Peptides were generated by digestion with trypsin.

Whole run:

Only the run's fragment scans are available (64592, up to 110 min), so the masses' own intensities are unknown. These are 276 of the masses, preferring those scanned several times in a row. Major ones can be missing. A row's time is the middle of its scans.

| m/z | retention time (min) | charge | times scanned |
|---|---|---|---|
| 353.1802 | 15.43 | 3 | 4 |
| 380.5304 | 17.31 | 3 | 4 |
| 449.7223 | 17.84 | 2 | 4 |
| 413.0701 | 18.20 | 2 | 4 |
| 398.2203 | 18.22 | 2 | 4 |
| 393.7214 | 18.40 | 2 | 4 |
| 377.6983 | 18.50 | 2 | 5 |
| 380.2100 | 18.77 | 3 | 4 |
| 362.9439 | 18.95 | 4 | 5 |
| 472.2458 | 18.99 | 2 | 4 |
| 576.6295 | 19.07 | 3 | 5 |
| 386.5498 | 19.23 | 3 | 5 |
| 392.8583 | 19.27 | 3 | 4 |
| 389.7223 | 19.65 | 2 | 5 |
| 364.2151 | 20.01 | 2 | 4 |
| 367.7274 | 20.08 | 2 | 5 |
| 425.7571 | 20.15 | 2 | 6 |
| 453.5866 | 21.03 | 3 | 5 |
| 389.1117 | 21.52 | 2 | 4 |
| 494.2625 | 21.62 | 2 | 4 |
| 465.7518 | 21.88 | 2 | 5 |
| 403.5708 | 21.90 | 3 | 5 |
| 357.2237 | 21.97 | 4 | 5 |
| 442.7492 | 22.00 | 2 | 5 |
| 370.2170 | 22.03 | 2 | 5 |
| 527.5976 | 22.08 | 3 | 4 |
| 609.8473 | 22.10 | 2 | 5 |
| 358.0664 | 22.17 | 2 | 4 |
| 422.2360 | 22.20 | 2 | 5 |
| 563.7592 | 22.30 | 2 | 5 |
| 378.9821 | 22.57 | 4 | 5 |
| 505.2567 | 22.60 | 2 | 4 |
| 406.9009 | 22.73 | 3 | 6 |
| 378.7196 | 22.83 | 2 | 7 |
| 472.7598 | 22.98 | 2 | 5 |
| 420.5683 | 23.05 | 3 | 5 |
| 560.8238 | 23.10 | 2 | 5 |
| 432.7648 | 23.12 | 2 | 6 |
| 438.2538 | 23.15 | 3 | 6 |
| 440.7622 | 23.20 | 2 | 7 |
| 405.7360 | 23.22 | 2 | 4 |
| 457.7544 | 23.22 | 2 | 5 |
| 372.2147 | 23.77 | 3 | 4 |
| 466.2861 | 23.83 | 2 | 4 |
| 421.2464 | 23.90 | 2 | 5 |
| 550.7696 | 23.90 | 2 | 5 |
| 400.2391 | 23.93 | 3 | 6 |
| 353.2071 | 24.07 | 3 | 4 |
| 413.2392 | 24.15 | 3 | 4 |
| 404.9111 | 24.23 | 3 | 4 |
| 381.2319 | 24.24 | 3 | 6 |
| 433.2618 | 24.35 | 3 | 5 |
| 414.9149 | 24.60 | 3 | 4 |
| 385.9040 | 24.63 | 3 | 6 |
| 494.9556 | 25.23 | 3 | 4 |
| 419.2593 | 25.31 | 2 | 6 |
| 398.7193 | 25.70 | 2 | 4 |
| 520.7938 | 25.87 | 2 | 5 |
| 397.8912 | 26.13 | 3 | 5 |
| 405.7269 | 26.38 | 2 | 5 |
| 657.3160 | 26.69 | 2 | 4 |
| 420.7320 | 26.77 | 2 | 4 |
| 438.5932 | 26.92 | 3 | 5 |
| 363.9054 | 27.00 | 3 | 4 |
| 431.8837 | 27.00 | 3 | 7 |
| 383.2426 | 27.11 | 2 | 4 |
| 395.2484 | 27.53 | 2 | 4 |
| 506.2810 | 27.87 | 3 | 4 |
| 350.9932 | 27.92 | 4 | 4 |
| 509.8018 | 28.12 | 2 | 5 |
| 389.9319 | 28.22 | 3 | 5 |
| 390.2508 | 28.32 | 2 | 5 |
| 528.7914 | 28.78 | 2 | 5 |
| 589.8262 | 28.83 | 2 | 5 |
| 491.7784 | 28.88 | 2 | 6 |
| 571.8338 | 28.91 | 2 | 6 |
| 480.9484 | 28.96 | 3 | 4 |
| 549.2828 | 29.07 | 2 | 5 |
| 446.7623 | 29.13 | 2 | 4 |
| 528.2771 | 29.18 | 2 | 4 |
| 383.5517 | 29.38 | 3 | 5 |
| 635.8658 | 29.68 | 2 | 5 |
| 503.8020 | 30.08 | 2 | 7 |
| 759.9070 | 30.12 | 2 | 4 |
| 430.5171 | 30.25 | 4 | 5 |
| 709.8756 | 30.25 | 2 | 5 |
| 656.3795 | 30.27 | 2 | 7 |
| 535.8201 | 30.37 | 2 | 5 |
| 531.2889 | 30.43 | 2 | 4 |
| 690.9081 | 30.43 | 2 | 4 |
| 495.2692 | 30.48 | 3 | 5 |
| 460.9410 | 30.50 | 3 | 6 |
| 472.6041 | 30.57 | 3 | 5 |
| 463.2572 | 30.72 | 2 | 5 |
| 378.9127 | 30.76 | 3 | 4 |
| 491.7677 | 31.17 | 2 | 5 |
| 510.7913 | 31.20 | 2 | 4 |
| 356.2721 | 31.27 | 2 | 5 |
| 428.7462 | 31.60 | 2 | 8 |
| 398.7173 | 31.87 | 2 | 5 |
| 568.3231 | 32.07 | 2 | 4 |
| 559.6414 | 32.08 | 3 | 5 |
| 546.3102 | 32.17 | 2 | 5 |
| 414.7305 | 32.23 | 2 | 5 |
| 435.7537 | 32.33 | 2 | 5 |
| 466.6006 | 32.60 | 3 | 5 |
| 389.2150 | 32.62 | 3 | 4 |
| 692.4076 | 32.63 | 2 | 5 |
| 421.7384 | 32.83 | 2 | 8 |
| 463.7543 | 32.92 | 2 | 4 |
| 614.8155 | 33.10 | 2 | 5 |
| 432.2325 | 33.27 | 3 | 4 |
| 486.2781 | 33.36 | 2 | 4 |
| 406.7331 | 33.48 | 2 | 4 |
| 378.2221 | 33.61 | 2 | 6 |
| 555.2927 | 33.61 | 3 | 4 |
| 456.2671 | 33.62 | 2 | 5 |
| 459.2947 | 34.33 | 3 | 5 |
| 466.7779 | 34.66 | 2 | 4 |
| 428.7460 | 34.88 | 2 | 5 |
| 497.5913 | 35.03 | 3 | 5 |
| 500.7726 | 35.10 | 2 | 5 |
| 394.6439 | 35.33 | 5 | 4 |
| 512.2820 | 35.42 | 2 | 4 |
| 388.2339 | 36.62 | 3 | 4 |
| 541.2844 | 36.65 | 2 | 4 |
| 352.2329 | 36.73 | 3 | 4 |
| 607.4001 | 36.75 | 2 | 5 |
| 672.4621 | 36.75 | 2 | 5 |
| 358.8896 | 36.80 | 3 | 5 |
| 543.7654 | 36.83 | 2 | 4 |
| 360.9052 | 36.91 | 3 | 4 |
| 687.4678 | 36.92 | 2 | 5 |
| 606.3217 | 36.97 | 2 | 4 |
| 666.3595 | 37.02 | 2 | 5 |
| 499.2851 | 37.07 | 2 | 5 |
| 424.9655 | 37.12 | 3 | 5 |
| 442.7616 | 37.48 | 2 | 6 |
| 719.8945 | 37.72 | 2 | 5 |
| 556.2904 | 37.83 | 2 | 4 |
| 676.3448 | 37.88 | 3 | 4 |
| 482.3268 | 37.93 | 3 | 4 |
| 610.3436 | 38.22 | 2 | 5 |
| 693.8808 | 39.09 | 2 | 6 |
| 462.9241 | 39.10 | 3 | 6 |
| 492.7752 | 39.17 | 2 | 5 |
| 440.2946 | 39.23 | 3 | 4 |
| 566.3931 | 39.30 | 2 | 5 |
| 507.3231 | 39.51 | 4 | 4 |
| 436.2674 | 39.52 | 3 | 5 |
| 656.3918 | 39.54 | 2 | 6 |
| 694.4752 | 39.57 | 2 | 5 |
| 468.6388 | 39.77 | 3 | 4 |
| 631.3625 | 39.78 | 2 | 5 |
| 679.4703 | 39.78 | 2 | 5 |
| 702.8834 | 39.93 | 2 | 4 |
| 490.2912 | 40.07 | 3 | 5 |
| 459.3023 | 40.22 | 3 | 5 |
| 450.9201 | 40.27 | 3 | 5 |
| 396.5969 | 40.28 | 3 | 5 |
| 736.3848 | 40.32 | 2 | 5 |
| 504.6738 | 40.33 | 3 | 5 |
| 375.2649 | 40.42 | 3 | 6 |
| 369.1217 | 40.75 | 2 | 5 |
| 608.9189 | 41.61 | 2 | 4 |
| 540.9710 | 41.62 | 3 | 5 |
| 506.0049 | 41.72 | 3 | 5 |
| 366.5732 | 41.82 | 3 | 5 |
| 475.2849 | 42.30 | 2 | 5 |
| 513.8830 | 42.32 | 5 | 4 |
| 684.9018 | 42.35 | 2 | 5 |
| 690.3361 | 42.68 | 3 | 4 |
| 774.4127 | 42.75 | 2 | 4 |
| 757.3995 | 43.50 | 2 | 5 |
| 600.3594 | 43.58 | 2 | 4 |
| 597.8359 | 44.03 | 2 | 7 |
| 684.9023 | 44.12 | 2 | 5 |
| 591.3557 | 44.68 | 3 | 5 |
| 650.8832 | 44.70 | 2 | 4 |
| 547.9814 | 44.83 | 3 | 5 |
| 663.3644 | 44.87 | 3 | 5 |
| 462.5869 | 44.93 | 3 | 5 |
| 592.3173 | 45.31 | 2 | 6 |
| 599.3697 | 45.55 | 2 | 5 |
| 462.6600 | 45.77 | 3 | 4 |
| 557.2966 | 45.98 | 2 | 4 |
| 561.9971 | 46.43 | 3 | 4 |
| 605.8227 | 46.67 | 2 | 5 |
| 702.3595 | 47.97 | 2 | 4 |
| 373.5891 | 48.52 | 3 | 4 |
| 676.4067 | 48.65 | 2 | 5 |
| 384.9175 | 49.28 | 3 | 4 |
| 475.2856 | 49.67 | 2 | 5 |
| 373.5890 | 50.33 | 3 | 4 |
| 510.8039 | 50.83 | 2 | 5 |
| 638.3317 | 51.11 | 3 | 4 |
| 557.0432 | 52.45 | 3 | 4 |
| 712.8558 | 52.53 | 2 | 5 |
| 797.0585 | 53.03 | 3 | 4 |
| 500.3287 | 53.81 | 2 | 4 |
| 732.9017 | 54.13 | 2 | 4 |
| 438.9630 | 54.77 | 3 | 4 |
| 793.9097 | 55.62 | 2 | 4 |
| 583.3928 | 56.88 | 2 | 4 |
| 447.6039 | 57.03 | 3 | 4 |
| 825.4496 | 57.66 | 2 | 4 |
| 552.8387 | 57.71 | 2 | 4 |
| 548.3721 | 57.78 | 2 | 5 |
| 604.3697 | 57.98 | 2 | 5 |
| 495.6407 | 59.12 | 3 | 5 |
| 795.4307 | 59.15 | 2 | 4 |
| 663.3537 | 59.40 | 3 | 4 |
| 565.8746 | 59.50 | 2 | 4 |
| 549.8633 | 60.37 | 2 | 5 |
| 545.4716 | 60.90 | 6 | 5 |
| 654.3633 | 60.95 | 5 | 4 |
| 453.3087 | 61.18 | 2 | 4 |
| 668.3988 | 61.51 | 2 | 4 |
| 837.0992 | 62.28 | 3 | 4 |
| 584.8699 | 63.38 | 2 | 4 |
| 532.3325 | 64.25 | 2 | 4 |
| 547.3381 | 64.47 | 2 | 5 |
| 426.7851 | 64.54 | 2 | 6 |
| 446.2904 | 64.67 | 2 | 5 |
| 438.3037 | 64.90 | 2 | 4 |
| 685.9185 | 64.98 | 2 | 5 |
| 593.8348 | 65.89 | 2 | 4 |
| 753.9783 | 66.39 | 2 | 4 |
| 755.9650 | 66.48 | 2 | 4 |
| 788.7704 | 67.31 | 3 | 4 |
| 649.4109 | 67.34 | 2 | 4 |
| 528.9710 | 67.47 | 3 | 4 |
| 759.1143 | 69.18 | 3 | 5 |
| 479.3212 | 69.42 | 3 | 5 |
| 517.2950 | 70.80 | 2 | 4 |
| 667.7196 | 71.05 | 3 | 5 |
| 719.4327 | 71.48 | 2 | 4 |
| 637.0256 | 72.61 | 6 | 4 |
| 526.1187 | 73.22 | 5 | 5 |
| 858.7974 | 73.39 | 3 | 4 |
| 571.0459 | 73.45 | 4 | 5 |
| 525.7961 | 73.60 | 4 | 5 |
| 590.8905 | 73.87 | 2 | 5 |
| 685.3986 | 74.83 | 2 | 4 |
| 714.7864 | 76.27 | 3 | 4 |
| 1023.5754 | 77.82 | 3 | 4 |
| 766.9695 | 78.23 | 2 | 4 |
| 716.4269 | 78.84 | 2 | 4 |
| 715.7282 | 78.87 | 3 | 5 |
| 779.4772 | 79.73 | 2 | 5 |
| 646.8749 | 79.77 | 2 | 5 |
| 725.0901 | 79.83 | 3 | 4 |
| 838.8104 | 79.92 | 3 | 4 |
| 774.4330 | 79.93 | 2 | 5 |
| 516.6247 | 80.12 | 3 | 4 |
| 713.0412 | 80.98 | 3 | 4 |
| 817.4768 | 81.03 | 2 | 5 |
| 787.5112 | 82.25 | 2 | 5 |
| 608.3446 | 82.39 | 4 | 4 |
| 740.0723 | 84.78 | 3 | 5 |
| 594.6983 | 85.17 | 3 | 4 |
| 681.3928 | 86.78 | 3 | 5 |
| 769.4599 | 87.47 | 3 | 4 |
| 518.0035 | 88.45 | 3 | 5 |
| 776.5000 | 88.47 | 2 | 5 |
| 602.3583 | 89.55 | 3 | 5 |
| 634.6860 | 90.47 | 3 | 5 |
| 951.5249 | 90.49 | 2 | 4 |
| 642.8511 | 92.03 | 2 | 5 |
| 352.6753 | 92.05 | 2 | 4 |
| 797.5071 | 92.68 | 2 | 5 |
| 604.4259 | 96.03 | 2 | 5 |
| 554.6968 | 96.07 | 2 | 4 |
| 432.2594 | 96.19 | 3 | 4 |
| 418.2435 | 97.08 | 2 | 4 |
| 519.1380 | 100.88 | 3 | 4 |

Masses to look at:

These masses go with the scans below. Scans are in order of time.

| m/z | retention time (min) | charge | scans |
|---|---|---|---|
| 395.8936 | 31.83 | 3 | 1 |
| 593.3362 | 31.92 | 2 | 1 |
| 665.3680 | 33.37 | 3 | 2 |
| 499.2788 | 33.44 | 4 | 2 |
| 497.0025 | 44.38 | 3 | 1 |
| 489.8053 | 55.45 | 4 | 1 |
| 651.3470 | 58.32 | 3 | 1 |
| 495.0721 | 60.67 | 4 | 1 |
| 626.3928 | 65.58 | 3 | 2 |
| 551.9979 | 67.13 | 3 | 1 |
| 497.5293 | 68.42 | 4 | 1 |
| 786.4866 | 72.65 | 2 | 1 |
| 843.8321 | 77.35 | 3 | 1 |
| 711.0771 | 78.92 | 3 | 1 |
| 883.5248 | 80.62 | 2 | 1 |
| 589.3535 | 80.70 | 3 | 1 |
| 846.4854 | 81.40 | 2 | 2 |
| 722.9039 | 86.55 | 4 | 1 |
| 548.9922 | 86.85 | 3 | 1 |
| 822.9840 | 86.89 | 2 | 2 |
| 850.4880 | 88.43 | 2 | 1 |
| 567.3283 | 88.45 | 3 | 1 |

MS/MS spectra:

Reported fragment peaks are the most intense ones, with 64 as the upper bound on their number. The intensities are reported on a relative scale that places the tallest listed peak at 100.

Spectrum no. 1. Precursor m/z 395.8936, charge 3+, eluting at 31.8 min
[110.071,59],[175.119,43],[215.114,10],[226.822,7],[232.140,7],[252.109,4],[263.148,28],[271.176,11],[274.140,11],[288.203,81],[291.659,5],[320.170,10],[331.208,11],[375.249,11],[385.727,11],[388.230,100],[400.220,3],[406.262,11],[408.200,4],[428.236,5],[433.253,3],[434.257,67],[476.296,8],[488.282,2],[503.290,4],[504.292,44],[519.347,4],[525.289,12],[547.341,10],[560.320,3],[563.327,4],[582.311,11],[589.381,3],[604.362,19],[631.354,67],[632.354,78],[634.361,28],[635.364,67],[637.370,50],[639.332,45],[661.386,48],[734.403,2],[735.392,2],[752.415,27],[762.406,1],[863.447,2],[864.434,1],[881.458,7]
First choice: [TMTpro]-EIGGHGVGR
Probability correct: 99%
Peaks accounted for: 175.12 [y1] | 232.14 [y2] | 331.21 [y3] | 388.23 [y4] | 525.29 [y5] | 263.15 [y5^2+] | 582.31 [y6] | 291.66 [y6^2+] | 639.33 [y7] | 320.17 [y7^2+] | 752.42 [y8] | 434.26 [b1] | 547.34 [b2] | 604.36 [b3] | 661.39 [b4] | 428.24 [b6^2+] | 215.11 [y2-NH3] | 735.39 [y8-NH3] | 406.26 [a1] | 519.35 [a2] | 252.11 [int(GGH)] | 110.07 [imm. H]

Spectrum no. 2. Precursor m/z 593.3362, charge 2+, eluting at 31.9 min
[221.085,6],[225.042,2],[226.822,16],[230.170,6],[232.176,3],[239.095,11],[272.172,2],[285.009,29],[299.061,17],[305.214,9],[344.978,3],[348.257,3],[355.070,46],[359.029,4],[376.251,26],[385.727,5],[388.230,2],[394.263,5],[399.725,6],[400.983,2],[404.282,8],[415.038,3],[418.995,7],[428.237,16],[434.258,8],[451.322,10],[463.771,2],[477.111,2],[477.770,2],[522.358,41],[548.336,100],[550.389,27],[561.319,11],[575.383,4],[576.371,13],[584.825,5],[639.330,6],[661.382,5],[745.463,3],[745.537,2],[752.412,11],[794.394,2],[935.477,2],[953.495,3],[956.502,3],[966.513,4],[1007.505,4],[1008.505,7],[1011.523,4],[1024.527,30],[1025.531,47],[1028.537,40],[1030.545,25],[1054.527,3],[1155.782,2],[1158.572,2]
Same neutral mass as scan 1, in a different charge state and at about the same time. Shared peaks include that scan's b1, b4, b6^2+, y4, y7 and y8.
First choice: [TMTpro]-EIGGHGVGR
Probability correct: 90%
Peaks accounted for: 388.23 [y4] | 639.33 [y7] | 752.41 [y8] | 434.26 [b1] | 661.38 [b4] | 399.73 [b5^2+] | 428.24 [b6^2+] | 477.77 [b7^2+] | 576.37 [a3] | 584.83 [precursor-NH3^2+] | 305.21 [whole tag]

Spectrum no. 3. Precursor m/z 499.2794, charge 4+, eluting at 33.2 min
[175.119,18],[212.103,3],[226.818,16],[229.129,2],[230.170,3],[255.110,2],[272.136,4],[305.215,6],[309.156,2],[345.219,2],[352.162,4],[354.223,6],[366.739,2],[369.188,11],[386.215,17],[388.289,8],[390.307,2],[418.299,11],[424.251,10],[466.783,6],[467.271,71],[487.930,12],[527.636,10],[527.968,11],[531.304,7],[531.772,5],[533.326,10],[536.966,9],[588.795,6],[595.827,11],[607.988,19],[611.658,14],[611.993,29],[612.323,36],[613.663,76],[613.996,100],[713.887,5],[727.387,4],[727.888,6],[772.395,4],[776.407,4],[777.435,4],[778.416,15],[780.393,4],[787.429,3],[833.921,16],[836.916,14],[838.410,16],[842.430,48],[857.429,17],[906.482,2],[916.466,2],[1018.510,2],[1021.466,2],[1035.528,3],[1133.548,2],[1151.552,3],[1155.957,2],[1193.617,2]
First choice: [TMTpro]-IDRDEENK[TMTpro]PNR
Probability correct: 99%
Peaks accounted for: 175.12 [y1] | 386.22 [y3] | 466.78 [y5^2+] | 531.30 [y6^2+] | 595.83 [y7^2+] | 487.93 [y9^3+] | 418.30 [b1] | 533.33 [b2] | 345.22 [b3^2+] | 531.77 [b6^2+] | 588.80 [b7^2+] | 536.97 [b8^3+] | 272.14 [y2-NH3] | 369.19 [y3-NH3] | 780.39 [y10-NH3^2+] | 787.43 [b4-NH3] | 916.47 [b5-NH3] | 390.31 [a1] | 305.22 [whole tag]

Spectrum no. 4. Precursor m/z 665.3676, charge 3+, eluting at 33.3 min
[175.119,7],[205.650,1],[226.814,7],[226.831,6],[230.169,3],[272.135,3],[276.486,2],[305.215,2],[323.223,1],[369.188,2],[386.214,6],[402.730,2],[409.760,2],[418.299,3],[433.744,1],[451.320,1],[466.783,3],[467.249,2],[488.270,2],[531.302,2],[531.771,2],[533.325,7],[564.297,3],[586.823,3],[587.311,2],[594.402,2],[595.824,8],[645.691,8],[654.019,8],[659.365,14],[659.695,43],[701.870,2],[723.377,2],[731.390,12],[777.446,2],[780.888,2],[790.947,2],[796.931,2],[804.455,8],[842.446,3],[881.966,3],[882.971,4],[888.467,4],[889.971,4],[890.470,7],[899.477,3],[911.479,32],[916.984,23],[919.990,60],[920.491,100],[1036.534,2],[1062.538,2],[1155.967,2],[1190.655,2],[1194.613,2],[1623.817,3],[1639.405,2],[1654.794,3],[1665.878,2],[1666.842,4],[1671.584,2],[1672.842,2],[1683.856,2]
The same neutral mass as scan 3, at another charge and at about the same time. The peaks in common include that scan's b1, b2, b6^2+, y1, y3, y5^2+, y6^2+ and y7^2+.
First choice: [TMTpro]-IDRDEENK[TMTpro]PNR
Probability correct: 99%
Peaks accounted for: 175.12 [y1] | 386.21 [y3] | 409.76 [y4^2+] | 466.78 [y5^2+] | 531.30 [y6^2+] | 1190.66 [y7] | 595.82 [y7^2+] | 731.39 [y9^2+] | 418.30 [b1] | 533.33 [b2] | 804.46 [b4] | 402.73 [b4^2+] | 467.25 [b5^2+] | 1062.54 [b6] | 531.77 [b6^2+] | 272.14 [y2-NH3] | 369.19 [y3-NH3] | 586.82 [y7-H2O^2+] | 587.31 [y7-NH3^2+] | 659.37 [precursor-H2O^3+] | 659.70 [precursor-NH3^3+] | 305.22 [whole tag]

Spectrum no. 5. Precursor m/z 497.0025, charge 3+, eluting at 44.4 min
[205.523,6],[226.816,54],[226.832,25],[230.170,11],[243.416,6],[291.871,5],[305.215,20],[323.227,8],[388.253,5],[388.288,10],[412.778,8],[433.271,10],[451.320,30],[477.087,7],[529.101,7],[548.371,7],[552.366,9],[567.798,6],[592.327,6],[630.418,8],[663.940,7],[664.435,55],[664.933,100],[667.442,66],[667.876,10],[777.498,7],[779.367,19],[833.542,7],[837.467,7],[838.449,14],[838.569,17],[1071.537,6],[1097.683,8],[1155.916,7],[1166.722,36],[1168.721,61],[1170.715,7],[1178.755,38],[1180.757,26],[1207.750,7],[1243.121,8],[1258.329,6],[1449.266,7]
First choice: unassigned

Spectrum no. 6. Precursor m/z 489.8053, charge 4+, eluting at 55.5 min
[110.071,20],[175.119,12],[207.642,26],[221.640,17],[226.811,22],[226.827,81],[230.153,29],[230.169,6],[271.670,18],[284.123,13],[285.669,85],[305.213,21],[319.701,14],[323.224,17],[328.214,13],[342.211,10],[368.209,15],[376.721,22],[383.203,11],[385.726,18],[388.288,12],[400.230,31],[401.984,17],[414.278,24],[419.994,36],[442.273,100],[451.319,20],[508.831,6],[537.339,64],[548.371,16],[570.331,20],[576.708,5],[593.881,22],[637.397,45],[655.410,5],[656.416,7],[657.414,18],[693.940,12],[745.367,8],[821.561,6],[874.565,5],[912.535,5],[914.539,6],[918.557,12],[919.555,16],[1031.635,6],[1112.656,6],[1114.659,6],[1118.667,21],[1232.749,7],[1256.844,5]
First choice: [TMTpro]-HQLSIGALK[TMTpro]PGAR
Probability correct: 99%
Peaks accounted for: 175.12 [y1] | 400.23 [y4] | 508.83 [y7^2+] | 537.34 [y8^2+] | 593.88 [y9^2+] | 637.40 [y10^2+] | 693.94 [y11^2+] | 442.27 [b1] | 221.64 [b1^2+] | 570.33 [b2] | 285.67 [b2^2+] | 342.21 [b3^2+] | 385.73 [b4^2+] | 383.20 [y4-NH3] | 376.72 [b4-H2O^2+] | 414.28 [a1] | 110.07 [imm. H] | 305.21 [whole tag]

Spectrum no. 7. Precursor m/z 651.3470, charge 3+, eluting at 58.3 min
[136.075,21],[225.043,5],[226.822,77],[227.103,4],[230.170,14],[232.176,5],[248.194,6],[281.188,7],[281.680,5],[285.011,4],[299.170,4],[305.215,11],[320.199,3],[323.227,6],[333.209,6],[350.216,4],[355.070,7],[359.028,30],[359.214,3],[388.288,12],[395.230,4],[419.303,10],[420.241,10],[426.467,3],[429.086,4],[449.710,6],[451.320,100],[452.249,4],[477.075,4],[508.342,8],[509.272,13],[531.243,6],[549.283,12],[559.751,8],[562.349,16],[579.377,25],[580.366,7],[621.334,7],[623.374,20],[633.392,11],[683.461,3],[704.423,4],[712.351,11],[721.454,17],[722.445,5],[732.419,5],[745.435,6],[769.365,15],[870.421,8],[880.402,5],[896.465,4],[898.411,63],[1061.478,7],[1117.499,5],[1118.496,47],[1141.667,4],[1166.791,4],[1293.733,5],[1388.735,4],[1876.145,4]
First choice: [TMTpro]-N[Deamidated]EYGEYGLAAQK[TMTpro]
Probability correct: 99%
Peaks accounted for: 451.32 [y1] | 579.38 [y2] | 721.45 [y4] | 420.24 [b1] | 549.28 [b2] | 712.35 [b3] | 769.37 [b4] | 898.41 [b5] | 1061.48 [b6] | 1118.50 [b7] | 562.35 [y2-NH3] | 281.68 [y2-NH3^2+] | 633.39 [y3-NH3] | 704.42 [y4-NH3] | 880.40 [b5-H2O] | 870.42 [a5] | 136.08 [imm. Y] | 305.22 [whole tag]

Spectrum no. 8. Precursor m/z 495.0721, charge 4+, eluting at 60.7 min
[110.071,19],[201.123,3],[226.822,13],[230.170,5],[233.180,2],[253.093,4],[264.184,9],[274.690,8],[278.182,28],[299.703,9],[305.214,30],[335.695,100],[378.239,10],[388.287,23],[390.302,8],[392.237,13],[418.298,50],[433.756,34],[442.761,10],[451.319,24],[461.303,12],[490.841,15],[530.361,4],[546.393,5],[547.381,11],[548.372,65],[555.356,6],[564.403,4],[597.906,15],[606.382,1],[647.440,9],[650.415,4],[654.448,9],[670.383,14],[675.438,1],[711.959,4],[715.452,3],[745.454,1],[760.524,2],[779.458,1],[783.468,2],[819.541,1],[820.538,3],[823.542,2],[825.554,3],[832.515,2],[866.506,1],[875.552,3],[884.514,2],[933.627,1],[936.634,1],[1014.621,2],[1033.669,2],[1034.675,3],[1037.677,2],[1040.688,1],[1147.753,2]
First choice: [TMTpro]-LHDLTLK[TMTpro]PK[TMTpro]
Probability correct: 99%
Peaks accounted for: 451.32 [y1] | 548.37 [y2] | 274.69 [y2^2+] | 490.84 [y3^2+] | 547.38 [y4^2+] | 597.91 [y5^2+] | 654.45 [y6^2+] | 711.96 [y7^2+] | 418.30 [b1] | 555.36 [b2] | 278.18 [b2^2+] | 670.38 [b3] | 335.70 [b3^2+] | 783.47 [b4] | 392.24 [b4^2+] | 884.51 [b5] | 442.76 [b5^2+] | 715.45 [b7^2+] | 530.36 [y2-H2O] | 866.51 [b5-H2O] | 433.76 [b5-H2O^2+] | 390.30 [a1] | 253.09 [int(HD)] | 546.39 [int(LK[TMTpro])] | 647.44 [int(TLK[TMTpro])] | 760.52 [int(LTLK[TMTpro])] | 110.07 [imm. H] | 305.21 [whole tag]

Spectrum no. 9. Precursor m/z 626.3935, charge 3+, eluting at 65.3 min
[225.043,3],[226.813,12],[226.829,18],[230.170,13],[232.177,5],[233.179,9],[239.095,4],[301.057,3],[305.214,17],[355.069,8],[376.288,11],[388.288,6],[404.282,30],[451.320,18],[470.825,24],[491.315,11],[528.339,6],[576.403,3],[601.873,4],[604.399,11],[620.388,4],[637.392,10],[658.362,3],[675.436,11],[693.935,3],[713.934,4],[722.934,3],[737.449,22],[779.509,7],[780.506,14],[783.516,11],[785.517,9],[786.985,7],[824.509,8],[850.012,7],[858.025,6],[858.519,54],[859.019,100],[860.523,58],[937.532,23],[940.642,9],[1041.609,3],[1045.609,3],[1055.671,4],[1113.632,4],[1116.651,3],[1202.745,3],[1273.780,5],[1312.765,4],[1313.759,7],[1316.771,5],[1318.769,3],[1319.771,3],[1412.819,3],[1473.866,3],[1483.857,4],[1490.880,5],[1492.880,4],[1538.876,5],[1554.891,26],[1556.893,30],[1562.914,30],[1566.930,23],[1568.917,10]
First choice: [TMTpro]-VSLAFDGK[TMTpro]K[TMTpro]
Probability correct: 99%
Peaks accounted for: 451.32 [y1] | 940.64 [y3] | 470.83 [y3^2+] | 1055.67 [y4] | 528.34 [y4^2+] | 1202.75 [y5] | 601.87 [y5^2+] | 1273.78 [y6] | 637.39 [y6^2+] | 693.94 [y7^2+] | 737.45 [y8^2+] | 404.28 [b1] | 491.32 [b2] | 604.40 [b3] | 675.44 [b4] | 937.53 [b6] | 713.93 [b8^2+] | 376.29 [a1] | 576.40 [a3] | 620.39 [precursor-H2O^3+] | 305.21 [whole tag]

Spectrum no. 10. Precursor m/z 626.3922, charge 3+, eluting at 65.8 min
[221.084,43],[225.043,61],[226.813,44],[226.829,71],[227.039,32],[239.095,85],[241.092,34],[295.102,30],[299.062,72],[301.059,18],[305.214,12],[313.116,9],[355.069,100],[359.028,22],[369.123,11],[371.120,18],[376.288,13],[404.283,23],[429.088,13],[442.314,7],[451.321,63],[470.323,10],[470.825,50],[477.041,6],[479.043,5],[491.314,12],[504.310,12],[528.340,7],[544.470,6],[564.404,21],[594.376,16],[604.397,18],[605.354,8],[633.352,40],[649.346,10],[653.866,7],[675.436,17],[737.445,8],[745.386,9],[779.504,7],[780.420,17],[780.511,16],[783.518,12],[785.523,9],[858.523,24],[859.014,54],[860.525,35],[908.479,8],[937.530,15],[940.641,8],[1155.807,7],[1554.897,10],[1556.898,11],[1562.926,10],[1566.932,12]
The same precursor as scan 9. Shared peaks include that scan's b3, b4, b6, y1, y3, y3^2+, y4^2+ and y8^2+.
First choice: [TMTpro]-VSLAFDGK[TMTpro]K[TMTpro]
Probability correct: 99%
Peaks accounted for: 451.32 [y1] | 442.31 [y2^2+] | 940.64 [y3] | 470.83 [y3^2+] | 528.34 [y4^2+] | 737.45 [y8^2+] | 404.28 [b1] | 491.31 [b2] | 604.40 [b3] | 675.44 [b4] | 937.53 [b6] | 376.29 [a1] | 305.21 [whole tag]

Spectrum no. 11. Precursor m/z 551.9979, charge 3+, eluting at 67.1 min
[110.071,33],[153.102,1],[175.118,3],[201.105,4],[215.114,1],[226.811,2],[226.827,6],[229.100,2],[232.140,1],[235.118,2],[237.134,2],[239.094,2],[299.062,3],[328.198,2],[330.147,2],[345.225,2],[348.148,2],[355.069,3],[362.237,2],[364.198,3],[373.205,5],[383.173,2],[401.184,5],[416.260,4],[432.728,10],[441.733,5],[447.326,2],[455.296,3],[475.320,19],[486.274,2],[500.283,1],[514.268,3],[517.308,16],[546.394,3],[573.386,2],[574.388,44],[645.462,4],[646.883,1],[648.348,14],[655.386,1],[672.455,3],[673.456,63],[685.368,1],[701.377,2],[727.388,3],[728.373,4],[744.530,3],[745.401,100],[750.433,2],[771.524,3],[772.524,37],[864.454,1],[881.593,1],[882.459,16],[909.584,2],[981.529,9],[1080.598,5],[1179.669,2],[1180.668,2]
First choice: [TMTpro]-GLVVVHPMTALGR
Probability correct: 99%
Peaks accounted for: 175.12 [y1] | 232.14 [y2] | 345.23 [y3] | 416.26 [y4] | 517.31 [y5] | 648.35 [y6] | 745.40 [y7] | 373.21 [y7^2+] | 882.46 [y8] | 441.73 [y8^2+] | 981.53 [y9] | 1080.60 [y10] | 1179.67 [y11] | 646.88 [y12^2+] | 362.24 [b1] | 475.32 [b2] | 574.39 [b3] | 673.46 [b4] | 772.52 [b5] | 909.58 [b6] | 455.30 [b6^2+] | 655.39 [b10^2+] | 215.11 [y2-NH3] | 328.20 [y3-NH3] | 500.28 [y5-NH3] | 727.39 [y7-H2O] | 728.37 [y7-NH3] | 364.20 [y7-H2O^2+] | 864.45 [y8-H2O] | 432.73 [y8-H2O^2+] | 447.33 [a2] | 546.39 [a3] | 645.46 [a4] | 744.53 [a5] | 881.59 [a6] | 201.11 [int(PM-CO)] | 229.10 [int(PM)] | 235.12 [int(HP)] | 237.13 [int(VH)] | 330.15 [int(PMT)] | 401.18 [int(PMTA)] | 514.27 [int(PMTAL)] | 110.07 [imm. H] | 1180.67 [y11 M+1]

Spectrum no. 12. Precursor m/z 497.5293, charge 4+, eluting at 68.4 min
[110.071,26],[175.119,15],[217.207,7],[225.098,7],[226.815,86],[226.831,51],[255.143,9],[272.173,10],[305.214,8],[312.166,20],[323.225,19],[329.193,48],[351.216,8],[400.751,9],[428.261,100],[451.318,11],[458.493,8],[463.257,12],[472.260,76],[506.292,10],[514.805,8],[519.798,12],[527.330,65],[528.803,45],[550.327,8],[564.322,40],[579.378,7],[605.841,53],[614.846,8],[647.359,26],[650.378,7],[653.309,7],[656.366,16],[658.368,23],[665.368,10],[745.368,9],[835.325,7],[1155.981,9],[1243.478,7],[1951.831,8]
First choice: [TMTpro]-HSSIVDLATTMVVGPR
Probability correct: 99%
Peaks accounted for: 175.12 [y1] | 272.17 [y2] | 329.19 [y3] | 428.26 [y4] | 527.33 [y5] | 658.37 [y6] | 472.26 [b6^2+] | 528.80 [b7^2+] | 564.32 [b8^2+] | 614.85 [b9^2+] | 665.37 [b10^2+] | 255.14 [y2-NH3] | 312.17 [y3-NH3] | 463.26 [b6-H2O^2+] | 519.80 [b7-H2O^2+] | 605.84 [b9-H2O^2+] | 656.37 [b10-H2O^2+] | 110.07 [imm. H] | 305.21 [whole tag]

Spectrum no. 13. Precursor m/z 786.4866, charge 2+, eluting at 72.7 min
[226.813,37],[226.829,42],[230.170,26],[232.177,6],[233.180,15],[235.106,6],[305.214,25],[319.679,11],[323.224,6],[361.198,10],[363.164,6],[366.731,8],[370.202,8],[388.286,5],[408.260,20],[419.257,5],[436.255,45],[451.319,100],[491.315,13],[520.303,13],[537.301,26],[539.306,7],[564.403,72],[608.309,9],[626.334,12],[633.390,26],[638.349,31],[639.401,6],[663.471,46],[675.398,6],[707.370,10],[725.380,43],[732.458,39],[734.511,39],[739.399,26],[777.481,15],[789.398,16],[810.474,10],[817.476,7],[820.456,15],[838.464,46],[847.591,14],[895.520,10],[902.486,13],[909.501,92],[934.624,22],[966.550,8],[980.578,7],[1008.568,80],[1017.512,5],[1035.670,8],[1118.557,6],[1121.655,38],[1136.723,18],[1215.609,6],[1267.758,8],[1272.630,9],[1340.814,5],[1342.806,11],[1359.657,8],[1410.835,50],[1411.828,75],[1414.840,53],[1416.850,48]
First choice: [TMTpro]-MTTSLAVIK[TMTpro]
Probability correct: 99%
Peaks accounted for: 451.32 [y1] | 564.40 [y2] | 663.47 [y3] | 734.51 [y4] | 847.59 [y5] | 934.62 [y6] | 1035.67 [y7] | 1136.72 [y8] | 436.26 [b1] | 537.30 [b2] | 638.35 [b3] | 725.38 [b4] | 838.46 [b5] | 909.50 [b6] | 1008.57 [b7] | 1121.66 [b8] | 707.37 [b4-H2O] | 820.46 [b5-H2O] | 408.26 [a1] | 810.47 [a5] | 980.58 [a7] | 777.48 [precursor-H2O^2+] | 305.21 [whole tag]
Probably mixed in: [TMTpro]-SVM[Oxidation]TLFSGPTDIYSHQVR, 3+, precursor 786.74. Ions: 491.32 [b2] | 539.31 [y4] | 626.33 [y5] | 739.40 [b4] | 789.40 [y6] | 902.49 [y7] | 1017.51 [y8] | 1118.56 [y9] | 1215.61 [y10] | 1272.63 [y11] | 1359.66 [y12]

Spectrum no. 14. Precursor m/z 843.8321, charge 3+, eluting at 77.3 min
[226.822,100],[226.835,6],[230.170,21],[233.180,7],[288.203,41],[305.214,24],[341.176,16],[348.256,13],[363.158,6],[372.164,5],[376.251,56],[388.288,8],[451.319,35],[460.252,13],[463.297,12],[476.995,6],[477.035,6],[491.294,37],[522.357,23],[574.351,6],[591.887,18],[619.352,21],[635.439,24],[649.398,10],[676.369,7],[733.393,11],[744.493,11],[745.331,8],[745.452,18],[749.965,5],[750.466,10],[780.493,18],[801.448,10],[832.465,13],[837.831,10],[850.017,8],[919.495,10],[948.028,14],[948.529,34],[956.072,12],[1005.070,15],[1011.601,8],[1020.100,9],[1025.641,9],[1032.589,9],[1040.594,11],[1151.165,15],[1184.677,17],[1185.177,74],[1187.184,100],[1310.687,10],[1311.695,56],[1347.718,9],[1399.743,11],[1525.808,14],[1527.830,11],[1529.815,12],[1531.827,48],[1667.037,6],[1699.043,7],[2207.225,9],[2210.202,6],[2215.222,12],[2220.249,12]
First choice: [TMTpro]-WQGGVSLSLDK[TMTpro]DIAK[TMTpro]
Probability correct: 99%
Peaks accounted for: 451.32 [y1] | 522.36 [y2] | 635.44 [y3] | 750.47 [y4] | 591.89 [y5^2+] | 649.40 [y6^2+] | 956.07 [y13^2+] | 1020.10 [y14^2+] | 491.29 [b1] | 619.35 [b2] | 676.37 [b3] | 733.39 [b4] | 832.47 [b5] | 919.50 [b6] | 1347.72 [b10] | 948.03 [b12^2+] | 463.30 [a1] | 837.83 [precursor-H2O^3+] | 305.21 [whole tag]
Probably mixed in: [TMTpro]-APTPVDVIEGDIR, 2+, precursor 843.47. Ions: 288.20 [y2] | 460.25 [y4] | 574.35 [b3] | 801.45 [y7] | 1310.69 [y12]

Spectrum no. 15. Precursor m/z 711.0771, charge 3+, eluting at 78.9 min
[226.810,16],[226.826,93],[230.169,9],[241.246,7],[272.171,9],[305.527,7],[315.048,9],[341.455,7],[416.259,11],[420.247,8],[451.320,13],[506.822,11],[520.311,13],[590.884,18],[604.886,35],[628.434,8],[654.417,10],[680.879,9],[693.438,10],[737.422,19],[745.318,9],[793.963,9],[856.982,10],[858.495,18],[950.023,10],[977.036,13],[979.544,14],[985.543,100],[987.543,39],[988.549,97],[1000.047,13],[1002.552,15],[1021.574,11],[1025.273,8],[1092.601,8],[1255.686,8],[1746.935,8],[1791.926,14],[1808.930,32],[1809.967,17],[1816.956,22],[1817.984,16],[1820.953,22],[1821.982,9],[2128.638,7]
First choice: [TMTpro]-NGMK[TMTpro]AYSLLEQLR
Probability correct: 90%
Peaks accounted for: 416.26 [y3] | 858.50 [y7] | 1021.57 [y8] | 1092.60 [y9] | 856.98 [y12^2+] | 520.31 [b4^2+] | 680.88 [b7^2+] | 737.42 [b8^2+] | 793.96 [b9^2+]

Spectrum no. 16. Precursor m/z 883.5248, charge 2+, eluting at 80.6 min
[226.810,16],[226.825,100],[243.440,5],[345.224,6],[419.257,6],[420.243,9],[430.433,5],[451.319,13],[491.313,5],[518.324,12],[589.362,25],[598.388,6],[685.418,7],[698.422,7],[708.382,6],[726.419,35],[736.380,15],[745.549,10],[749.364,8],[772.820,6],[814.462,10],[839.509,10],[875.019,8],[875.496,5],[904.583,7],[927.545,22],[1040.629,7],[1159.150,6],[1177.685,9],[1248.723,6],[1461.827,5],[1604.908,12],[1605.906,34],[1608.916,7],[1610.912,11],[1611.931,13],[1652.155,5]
First choice: [TMTpro]-NVAHILESFK[TMTpro]
Probability correct: 99%
Peaks accounted for: 451.32 [y1] | 598.39 [y2] | 685.42 [y3] | 814.46 [y4] | 927.55 [y5] | 1040.63 [y6] | 1177.69 [y7] | 1248.72 [y8] | 419.26 [b1] | 518.32 [b2] | 589.36 [b3] | 726.42 [b4] | 839.51 [b5] | 698.42 [a4] | 875.02 [precursor-NH3^2+]

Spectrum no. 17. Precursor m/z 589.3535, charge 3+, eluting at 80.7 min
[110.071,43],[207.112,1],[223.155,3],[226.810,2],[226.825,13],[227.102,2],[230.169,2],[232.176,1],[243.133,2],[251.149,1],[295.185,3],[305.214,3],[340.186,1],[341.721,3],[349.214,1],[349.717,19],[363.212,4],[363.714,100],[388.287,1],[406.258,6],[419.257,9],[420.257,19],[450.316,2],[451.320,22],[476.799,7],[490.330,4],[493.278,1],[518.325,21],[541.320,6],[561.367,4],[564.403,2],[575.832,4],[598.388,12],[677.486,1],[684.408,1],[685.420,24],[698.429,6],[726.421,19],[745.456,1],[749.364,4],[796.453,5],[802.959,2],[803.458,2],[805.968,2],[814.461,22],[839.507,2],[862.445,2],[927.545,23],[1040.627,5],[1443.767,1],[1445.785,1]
The same neutral mass as scan 16, at another charge and at about the same time. The peaks in common include scan 16's b4, b5, y1, y2, y3, y4, y5 and y6.
First choice: [TMTpro]-NVAHILESFK[TMTpro]
Probability correct: 99%
Peaks accounted for: 451.32 [y1] | 598.39 [y2] | 685.42 [y3] | 814.46 [y4] | 927.55 [y5] | 1040.63 [y6] | 419.26 [b1] | 518.33 [b2] | 726.42 [b4] | 363.71 [b4^2+] | 839.51 [b5] | 420.26 [b5^2+] | 476.80 [b6^2+] | 541.32 [b7^2+] | 796.45 [y4-H2O] | 575.83 [b8-H2O^2+] | 490.33 [a2] | 561.37 [a3] | 698.43 [a4] | 223.16 [int(HI-CO)] | 243.13 [int(LE)] | 251.15 [int(HI)] | 493.28 [int(HILE)] | 110.07 [imm. H] | 305.21 [whole tag]

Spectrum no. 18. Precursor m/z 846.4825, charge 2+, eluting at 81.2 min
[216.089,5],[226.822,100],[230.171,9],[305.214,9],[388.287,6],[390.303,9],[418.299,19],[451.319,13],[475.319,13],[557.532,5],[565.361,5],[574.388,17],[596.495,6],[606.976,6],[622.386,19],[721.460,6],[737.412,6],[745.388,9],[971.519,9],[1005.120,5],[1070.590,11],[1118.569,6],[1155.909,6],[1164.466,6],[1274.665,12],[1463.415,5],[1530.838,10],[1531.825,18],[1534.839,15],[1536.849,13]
First choice: [TMTpro]-IGVFSFN[Deamidated]GNK[TMTpro]
Probability correct: 99%
Peaks accounted for: 451.32 [y1] | 565.36 [y2] | 622.39 [y3] | 737.41 [y4] | 971.52 [y6] | 1118.57 [y7] | 1274.67 [y9] | 418.30 [b1] | 475.32 [b2] | 574.39 [b3] | 721.46 [b4] | 1070.59 [b7] | 390.30 [a1] | 305.21 [whole tag]

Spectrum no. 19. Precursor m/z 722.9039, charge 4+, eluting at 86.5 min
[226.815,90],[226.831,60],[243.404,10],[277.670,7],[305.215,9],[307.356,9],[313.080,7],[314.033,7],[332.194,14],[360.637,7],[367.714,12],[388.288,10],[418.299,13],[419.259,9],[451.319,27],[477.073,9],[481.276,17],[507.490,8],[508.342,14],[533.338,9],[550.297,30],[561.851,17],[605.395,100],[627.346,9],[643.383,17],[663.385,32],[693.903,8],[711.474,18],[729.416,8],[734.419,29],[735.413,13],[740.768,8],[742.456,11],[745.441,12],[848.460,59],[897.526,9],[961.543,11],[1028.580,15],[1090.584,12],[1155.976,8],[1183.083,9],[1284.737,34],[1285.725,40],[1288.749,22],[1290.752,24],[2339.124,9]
First choice: [TMTpro]-NMLANLEQVNATYGPLLHPGK[TMTpro]
Probability correct: 99%
Peaks accounted for: 451.32 [y1] | 508.34 [y2] | 605.40 [y3] | 742.46 [y4] | 533.34 [y7^2+] | 561.85 [y8^2+] | 643.38 [y9^2+] | 693.90 [y10^2+] | 729.42 [y11^2+] | 419.26 [b1] | 550.30 [b2] | 663.39 [b3] | 734.42 [b4] | 848.46 [b5] | 961.54 [b6] | 1090.58 [b7] | 305.22 [whole tag]

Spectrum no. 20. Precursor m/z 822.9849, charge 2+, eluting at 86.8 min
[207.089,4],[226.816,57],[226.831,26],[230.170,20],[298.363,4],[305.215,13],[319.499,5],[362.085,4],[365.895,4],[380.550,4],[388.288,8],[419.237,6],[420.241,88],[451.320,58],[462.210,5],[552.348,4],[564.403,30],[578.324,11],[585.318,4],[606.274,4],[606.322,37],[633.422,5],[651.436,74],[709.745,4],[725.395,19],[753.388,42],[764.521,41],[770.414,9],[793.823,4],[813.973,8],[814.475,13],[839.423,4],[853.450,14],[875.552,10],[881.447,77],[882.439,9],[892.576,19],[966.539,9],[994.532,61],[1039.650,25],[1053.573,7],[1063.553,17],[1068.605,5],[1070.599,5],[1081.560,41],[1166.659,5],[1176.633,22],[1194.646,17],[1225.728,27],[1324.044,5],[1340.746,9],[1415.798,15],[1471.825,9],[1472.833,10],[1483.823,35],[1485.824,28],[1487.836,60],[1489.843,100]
First choice: [TMTpro]-DWFQLSLK[TMTpro]
Probability correct: 99%
Peaks accounted for: 451.32 [y1] | 564.40 [y2] | 651.44 [y3] | 764.52 [y4] | 892.58 [y5] | 1039.65 [y6] | 1225.73 [y7] | 420.24 [b1] | 606.32 [b2] | 753.39 [b3] | 881.45 [b4] | 994.53 [b5] | 1081.56 [b6] | 1194.65 [b7] | 633.42 [y3-H2O] | 875.55 [y5-NH3] | 1063.55 [b6-H2O] | 1176.63 [b7-H2O] | 578.32 [a2] | 725.40 [a3] | 853.45 [a4] | 966.54 [a5] | 1053.57 [a6] | 1166.66 [a7] | 813.97 [precursor-H2O^2+] | 814.48 [precursor-NH3^2+] | 462.21 [int(WFQ)] | 305.22 [whole tag]

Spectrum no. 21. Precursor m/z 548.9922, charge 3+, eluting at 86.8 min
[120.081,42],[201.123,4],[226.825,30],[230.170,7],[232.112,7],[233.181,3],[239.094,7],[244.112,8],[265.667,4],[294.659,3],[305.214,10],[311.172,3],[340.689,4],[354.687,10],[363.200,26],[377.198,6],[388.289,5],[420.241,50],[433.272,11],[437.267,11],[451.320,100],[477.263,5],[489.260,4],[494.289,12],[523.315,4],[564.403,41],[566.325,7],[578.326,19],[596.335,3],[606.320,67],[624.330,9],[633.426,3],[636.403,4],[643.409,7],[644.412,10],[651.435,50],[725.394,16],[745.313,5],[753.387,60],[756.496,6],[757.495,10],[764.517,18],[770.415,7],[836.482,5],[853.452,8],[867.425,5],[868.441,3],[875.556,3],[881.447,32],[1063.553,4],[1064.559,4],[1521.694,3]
The same neutral mass as scan 20, in a different charge state and at about the same time. Shared peaks include scan 20's b1, b2, b3, b4, y1, y2, y3 and y4.
First choice: [TMTpro]-DWFQLSLK[TMTpro]
Probability correct: 99%
Peaks accounted for: 451.32 [y1] | 564.40 [y2] | 651.44 [y3] | 764.52 [y4] | 420.24 [b1] | 606.32 [b2] | 753.39 [b3] | 881.45 [b4] | 633.43 [y3-H2O] | 875.56 [y5-NH3] | 1063.55 [b6-H2O] | 578.33 [a2] | 725.39 [a3] | 853.45 [a4] | 201.12 [int(LS)] | 120.08 [imm. F] | 305.21 [whole tag] | 1064.56 [b6-H2O M+1]

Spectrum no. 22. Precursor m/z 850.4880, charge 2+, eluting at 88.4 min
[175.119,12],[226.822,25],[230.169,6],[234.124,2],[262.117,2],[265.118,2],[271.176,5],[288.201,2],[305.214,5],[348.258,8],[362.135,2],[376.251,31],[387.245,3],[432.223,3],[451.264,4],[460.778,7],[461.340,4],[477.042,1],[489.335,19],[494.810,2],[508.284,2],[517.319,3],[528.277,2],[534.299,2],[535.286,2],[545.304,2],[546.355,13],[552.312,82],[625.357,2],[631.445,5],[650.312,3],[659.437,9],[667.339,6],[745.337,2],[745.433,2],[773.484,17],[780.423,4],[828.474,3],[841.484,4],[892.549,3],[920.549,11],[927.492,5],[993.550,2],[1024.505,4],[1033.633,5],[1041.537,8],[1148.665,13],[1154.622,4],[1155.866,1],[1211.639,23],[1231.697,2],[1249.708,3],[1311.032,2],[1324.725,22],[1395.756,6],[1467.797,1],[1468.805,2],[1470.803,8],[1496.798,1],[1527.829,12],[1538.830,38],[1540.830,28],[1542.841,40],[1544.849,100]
First choice: [TMTpro]-AIGINFIDTYIR
Probability correct: 99%
Peaks accounted for: 175.12 [y1] | 288.20 [y2] | 451.26 [y3] | 552.31 [y4] | 667.34 [y5] | 780.42 [y6] | 927.49 [y7] | 1041.54 [y8] | 1154.62 [y9] | 1211.64 [y10] | 1324.73 [y11] | 376.25 [b1] | 489.34 [b2] | 546.36 [b3] | 659.44 [b4] | 773.48 [b5] | 920.55 [b6] | 1033.63 [b7] | 1148.67 [b8] | 1249.71 [b9] | 271.18 [y2-NH3] | 534.30 [y4-H2O] | 535.29 [y4-NH3] | 650.31 [y5-NH3] | 1024.51 [y8-NH3] | 1231.70 [b9-H2O] | 1395.76 [b10-NH3] | 348.26 [a1] | 461.34 [a2] | 631.45 [a4] | 892.55 [a6] | 841.48 [precursor-H2O^2+] | 234.12 [int(NF-CO)] | 262.12 [int(NF)] | 265.12 [int(TY)] | 432.22 [int(GINF)] | 305.21 [whole tag]

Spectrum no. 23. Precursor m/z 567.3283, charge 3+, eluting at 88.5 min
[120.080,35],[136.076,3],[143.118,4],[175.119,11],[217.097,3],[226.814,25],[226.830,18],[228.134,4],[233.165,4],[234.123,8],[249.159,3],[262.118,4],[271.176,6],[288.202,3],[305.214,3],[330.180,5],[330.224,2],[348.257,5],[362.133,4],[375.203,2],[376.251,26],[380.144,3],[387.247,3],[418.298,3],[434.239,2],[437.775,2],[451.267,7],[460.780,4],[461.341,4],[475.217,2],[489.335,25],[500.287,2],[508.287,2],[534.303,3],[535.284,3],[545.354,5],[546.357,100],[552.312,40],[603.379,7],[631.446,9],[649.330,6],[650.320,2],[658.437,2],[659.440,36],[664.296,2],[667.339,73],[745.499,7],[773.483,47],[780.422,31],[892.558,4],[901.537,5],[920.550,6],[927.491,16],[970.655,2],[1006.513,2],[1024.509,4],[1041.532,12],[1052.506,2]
The same neutral mass as scan 22, in a different charge state and at about the same time. The peaks in common include that scan's y1, y2, y3, y4, y5, y6, y7 and y8.
First choice: [TMTpro]-AIGINFIDTYIR
Probability correct: 99%
Peaks accounted for: 175.12 [y1] | 288.20 [y2] | 451.27 [y3] | 552.31 [y4] | 667.34 [y5] | 780.42 [y6] | 927.49 [y7] | 1041.53 [y8] | 376.25 [b1] | 489.34 [b2] | 546.36 [b3] | 659.44 [b4] | 773.48 [b5] | 920.55 [b6] | 271.18 [y2-NH3] | 434.24 [y3-NH3] | 534.30 [y4-H2O] | 535.28 [y4-NH3] | 649.33 [y5-H2O] | 650.32 [y5-NH3] | 1024.51 [y8-NH3] | 348.26 [a1] | 461.34 [a2] | 631.45 [a4] | 892.56 [a6] | 228.13 [int(IN)] | 234.12 [int(NF-CO)] | 262.12 [int(NF)] | 362.13 [int(DTY-H2O)] | 375.20 [int(INF)] | 380.14 [int(DTY)] | 120.08 [imm. F] | 136.08 [imm. Y] | 305.21 [whole tag]

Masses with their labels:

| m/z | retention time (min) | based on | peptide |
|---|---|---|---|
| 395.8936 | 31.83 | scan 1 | [TMTpro]-EIGGHGVGR |
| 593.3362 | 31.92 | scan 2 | [TMTpro]-EIGGHGVGR |
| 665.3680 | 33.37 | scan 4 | [TMTpro]-IDRDEENK[TMTpro]PNR |
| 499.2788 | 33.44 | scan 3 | [TMTpro]-IDRDEENK[TMTpro]PNR |
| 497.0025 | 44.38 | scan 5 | unlabelled |
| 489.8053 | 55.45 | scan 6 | [TMTpro]-HQLSIGALK[TMTpro]PGAR |
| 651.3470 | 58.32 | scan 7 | [TMTpro]-N[Deamidated]EYGEYGLAAQK[TMTpro] |
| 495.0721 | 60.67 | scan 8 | [TMTpro]-LHDLTLK[TMTpro]PK[TMTpro] |
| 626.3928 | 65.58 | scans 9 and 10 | [TMTpro]-VSLAFDGK[TMTpro]K[TMTpro] |
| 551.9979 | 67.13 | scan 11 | [TMTpro]-GLVVVHPMTALGR |
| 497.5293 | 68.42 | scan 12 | [TMTpro]-HSSIVDLATTMVVGPR |
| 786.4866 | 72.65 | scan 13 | [TMTpro]-MTTSLAVIK[TMTpro] |
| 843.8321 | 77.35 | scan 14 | [TMTpro]-WQGGVSLSLDK[TMTpro]DIAK[TMTpro] |
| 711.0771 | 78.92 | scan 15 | [TMTpro]-NGMK[TMTpro]AYSLLEQLR |
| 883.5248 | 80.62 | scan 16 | [TMTpro]-NVAHILESFK[TMTpro] |
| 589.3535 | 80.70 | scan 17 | [TMTpro]-NVAHILESFK[TMTpro] |
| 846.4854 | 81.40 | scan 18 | [TMTpro]-IGVFSFN[Deamidated]GNK[TMTpro] |
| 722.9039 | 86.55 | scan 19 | [TMTpro]-NMLANLEQVNATYGPLLHPGK[TMTpro] |
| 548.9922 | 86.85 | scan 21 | [TMTpro]-DWFQLSLK[TMTpro] |
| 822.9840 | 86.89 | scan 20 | [TMTpro]-DWFQLSLK[TMTpro] |
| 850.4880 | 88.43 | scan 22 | [TMTpro]-AIGINFIDTYIR |
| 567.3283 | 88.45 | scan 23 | [TMTpro]-AIGINFIDTYIR |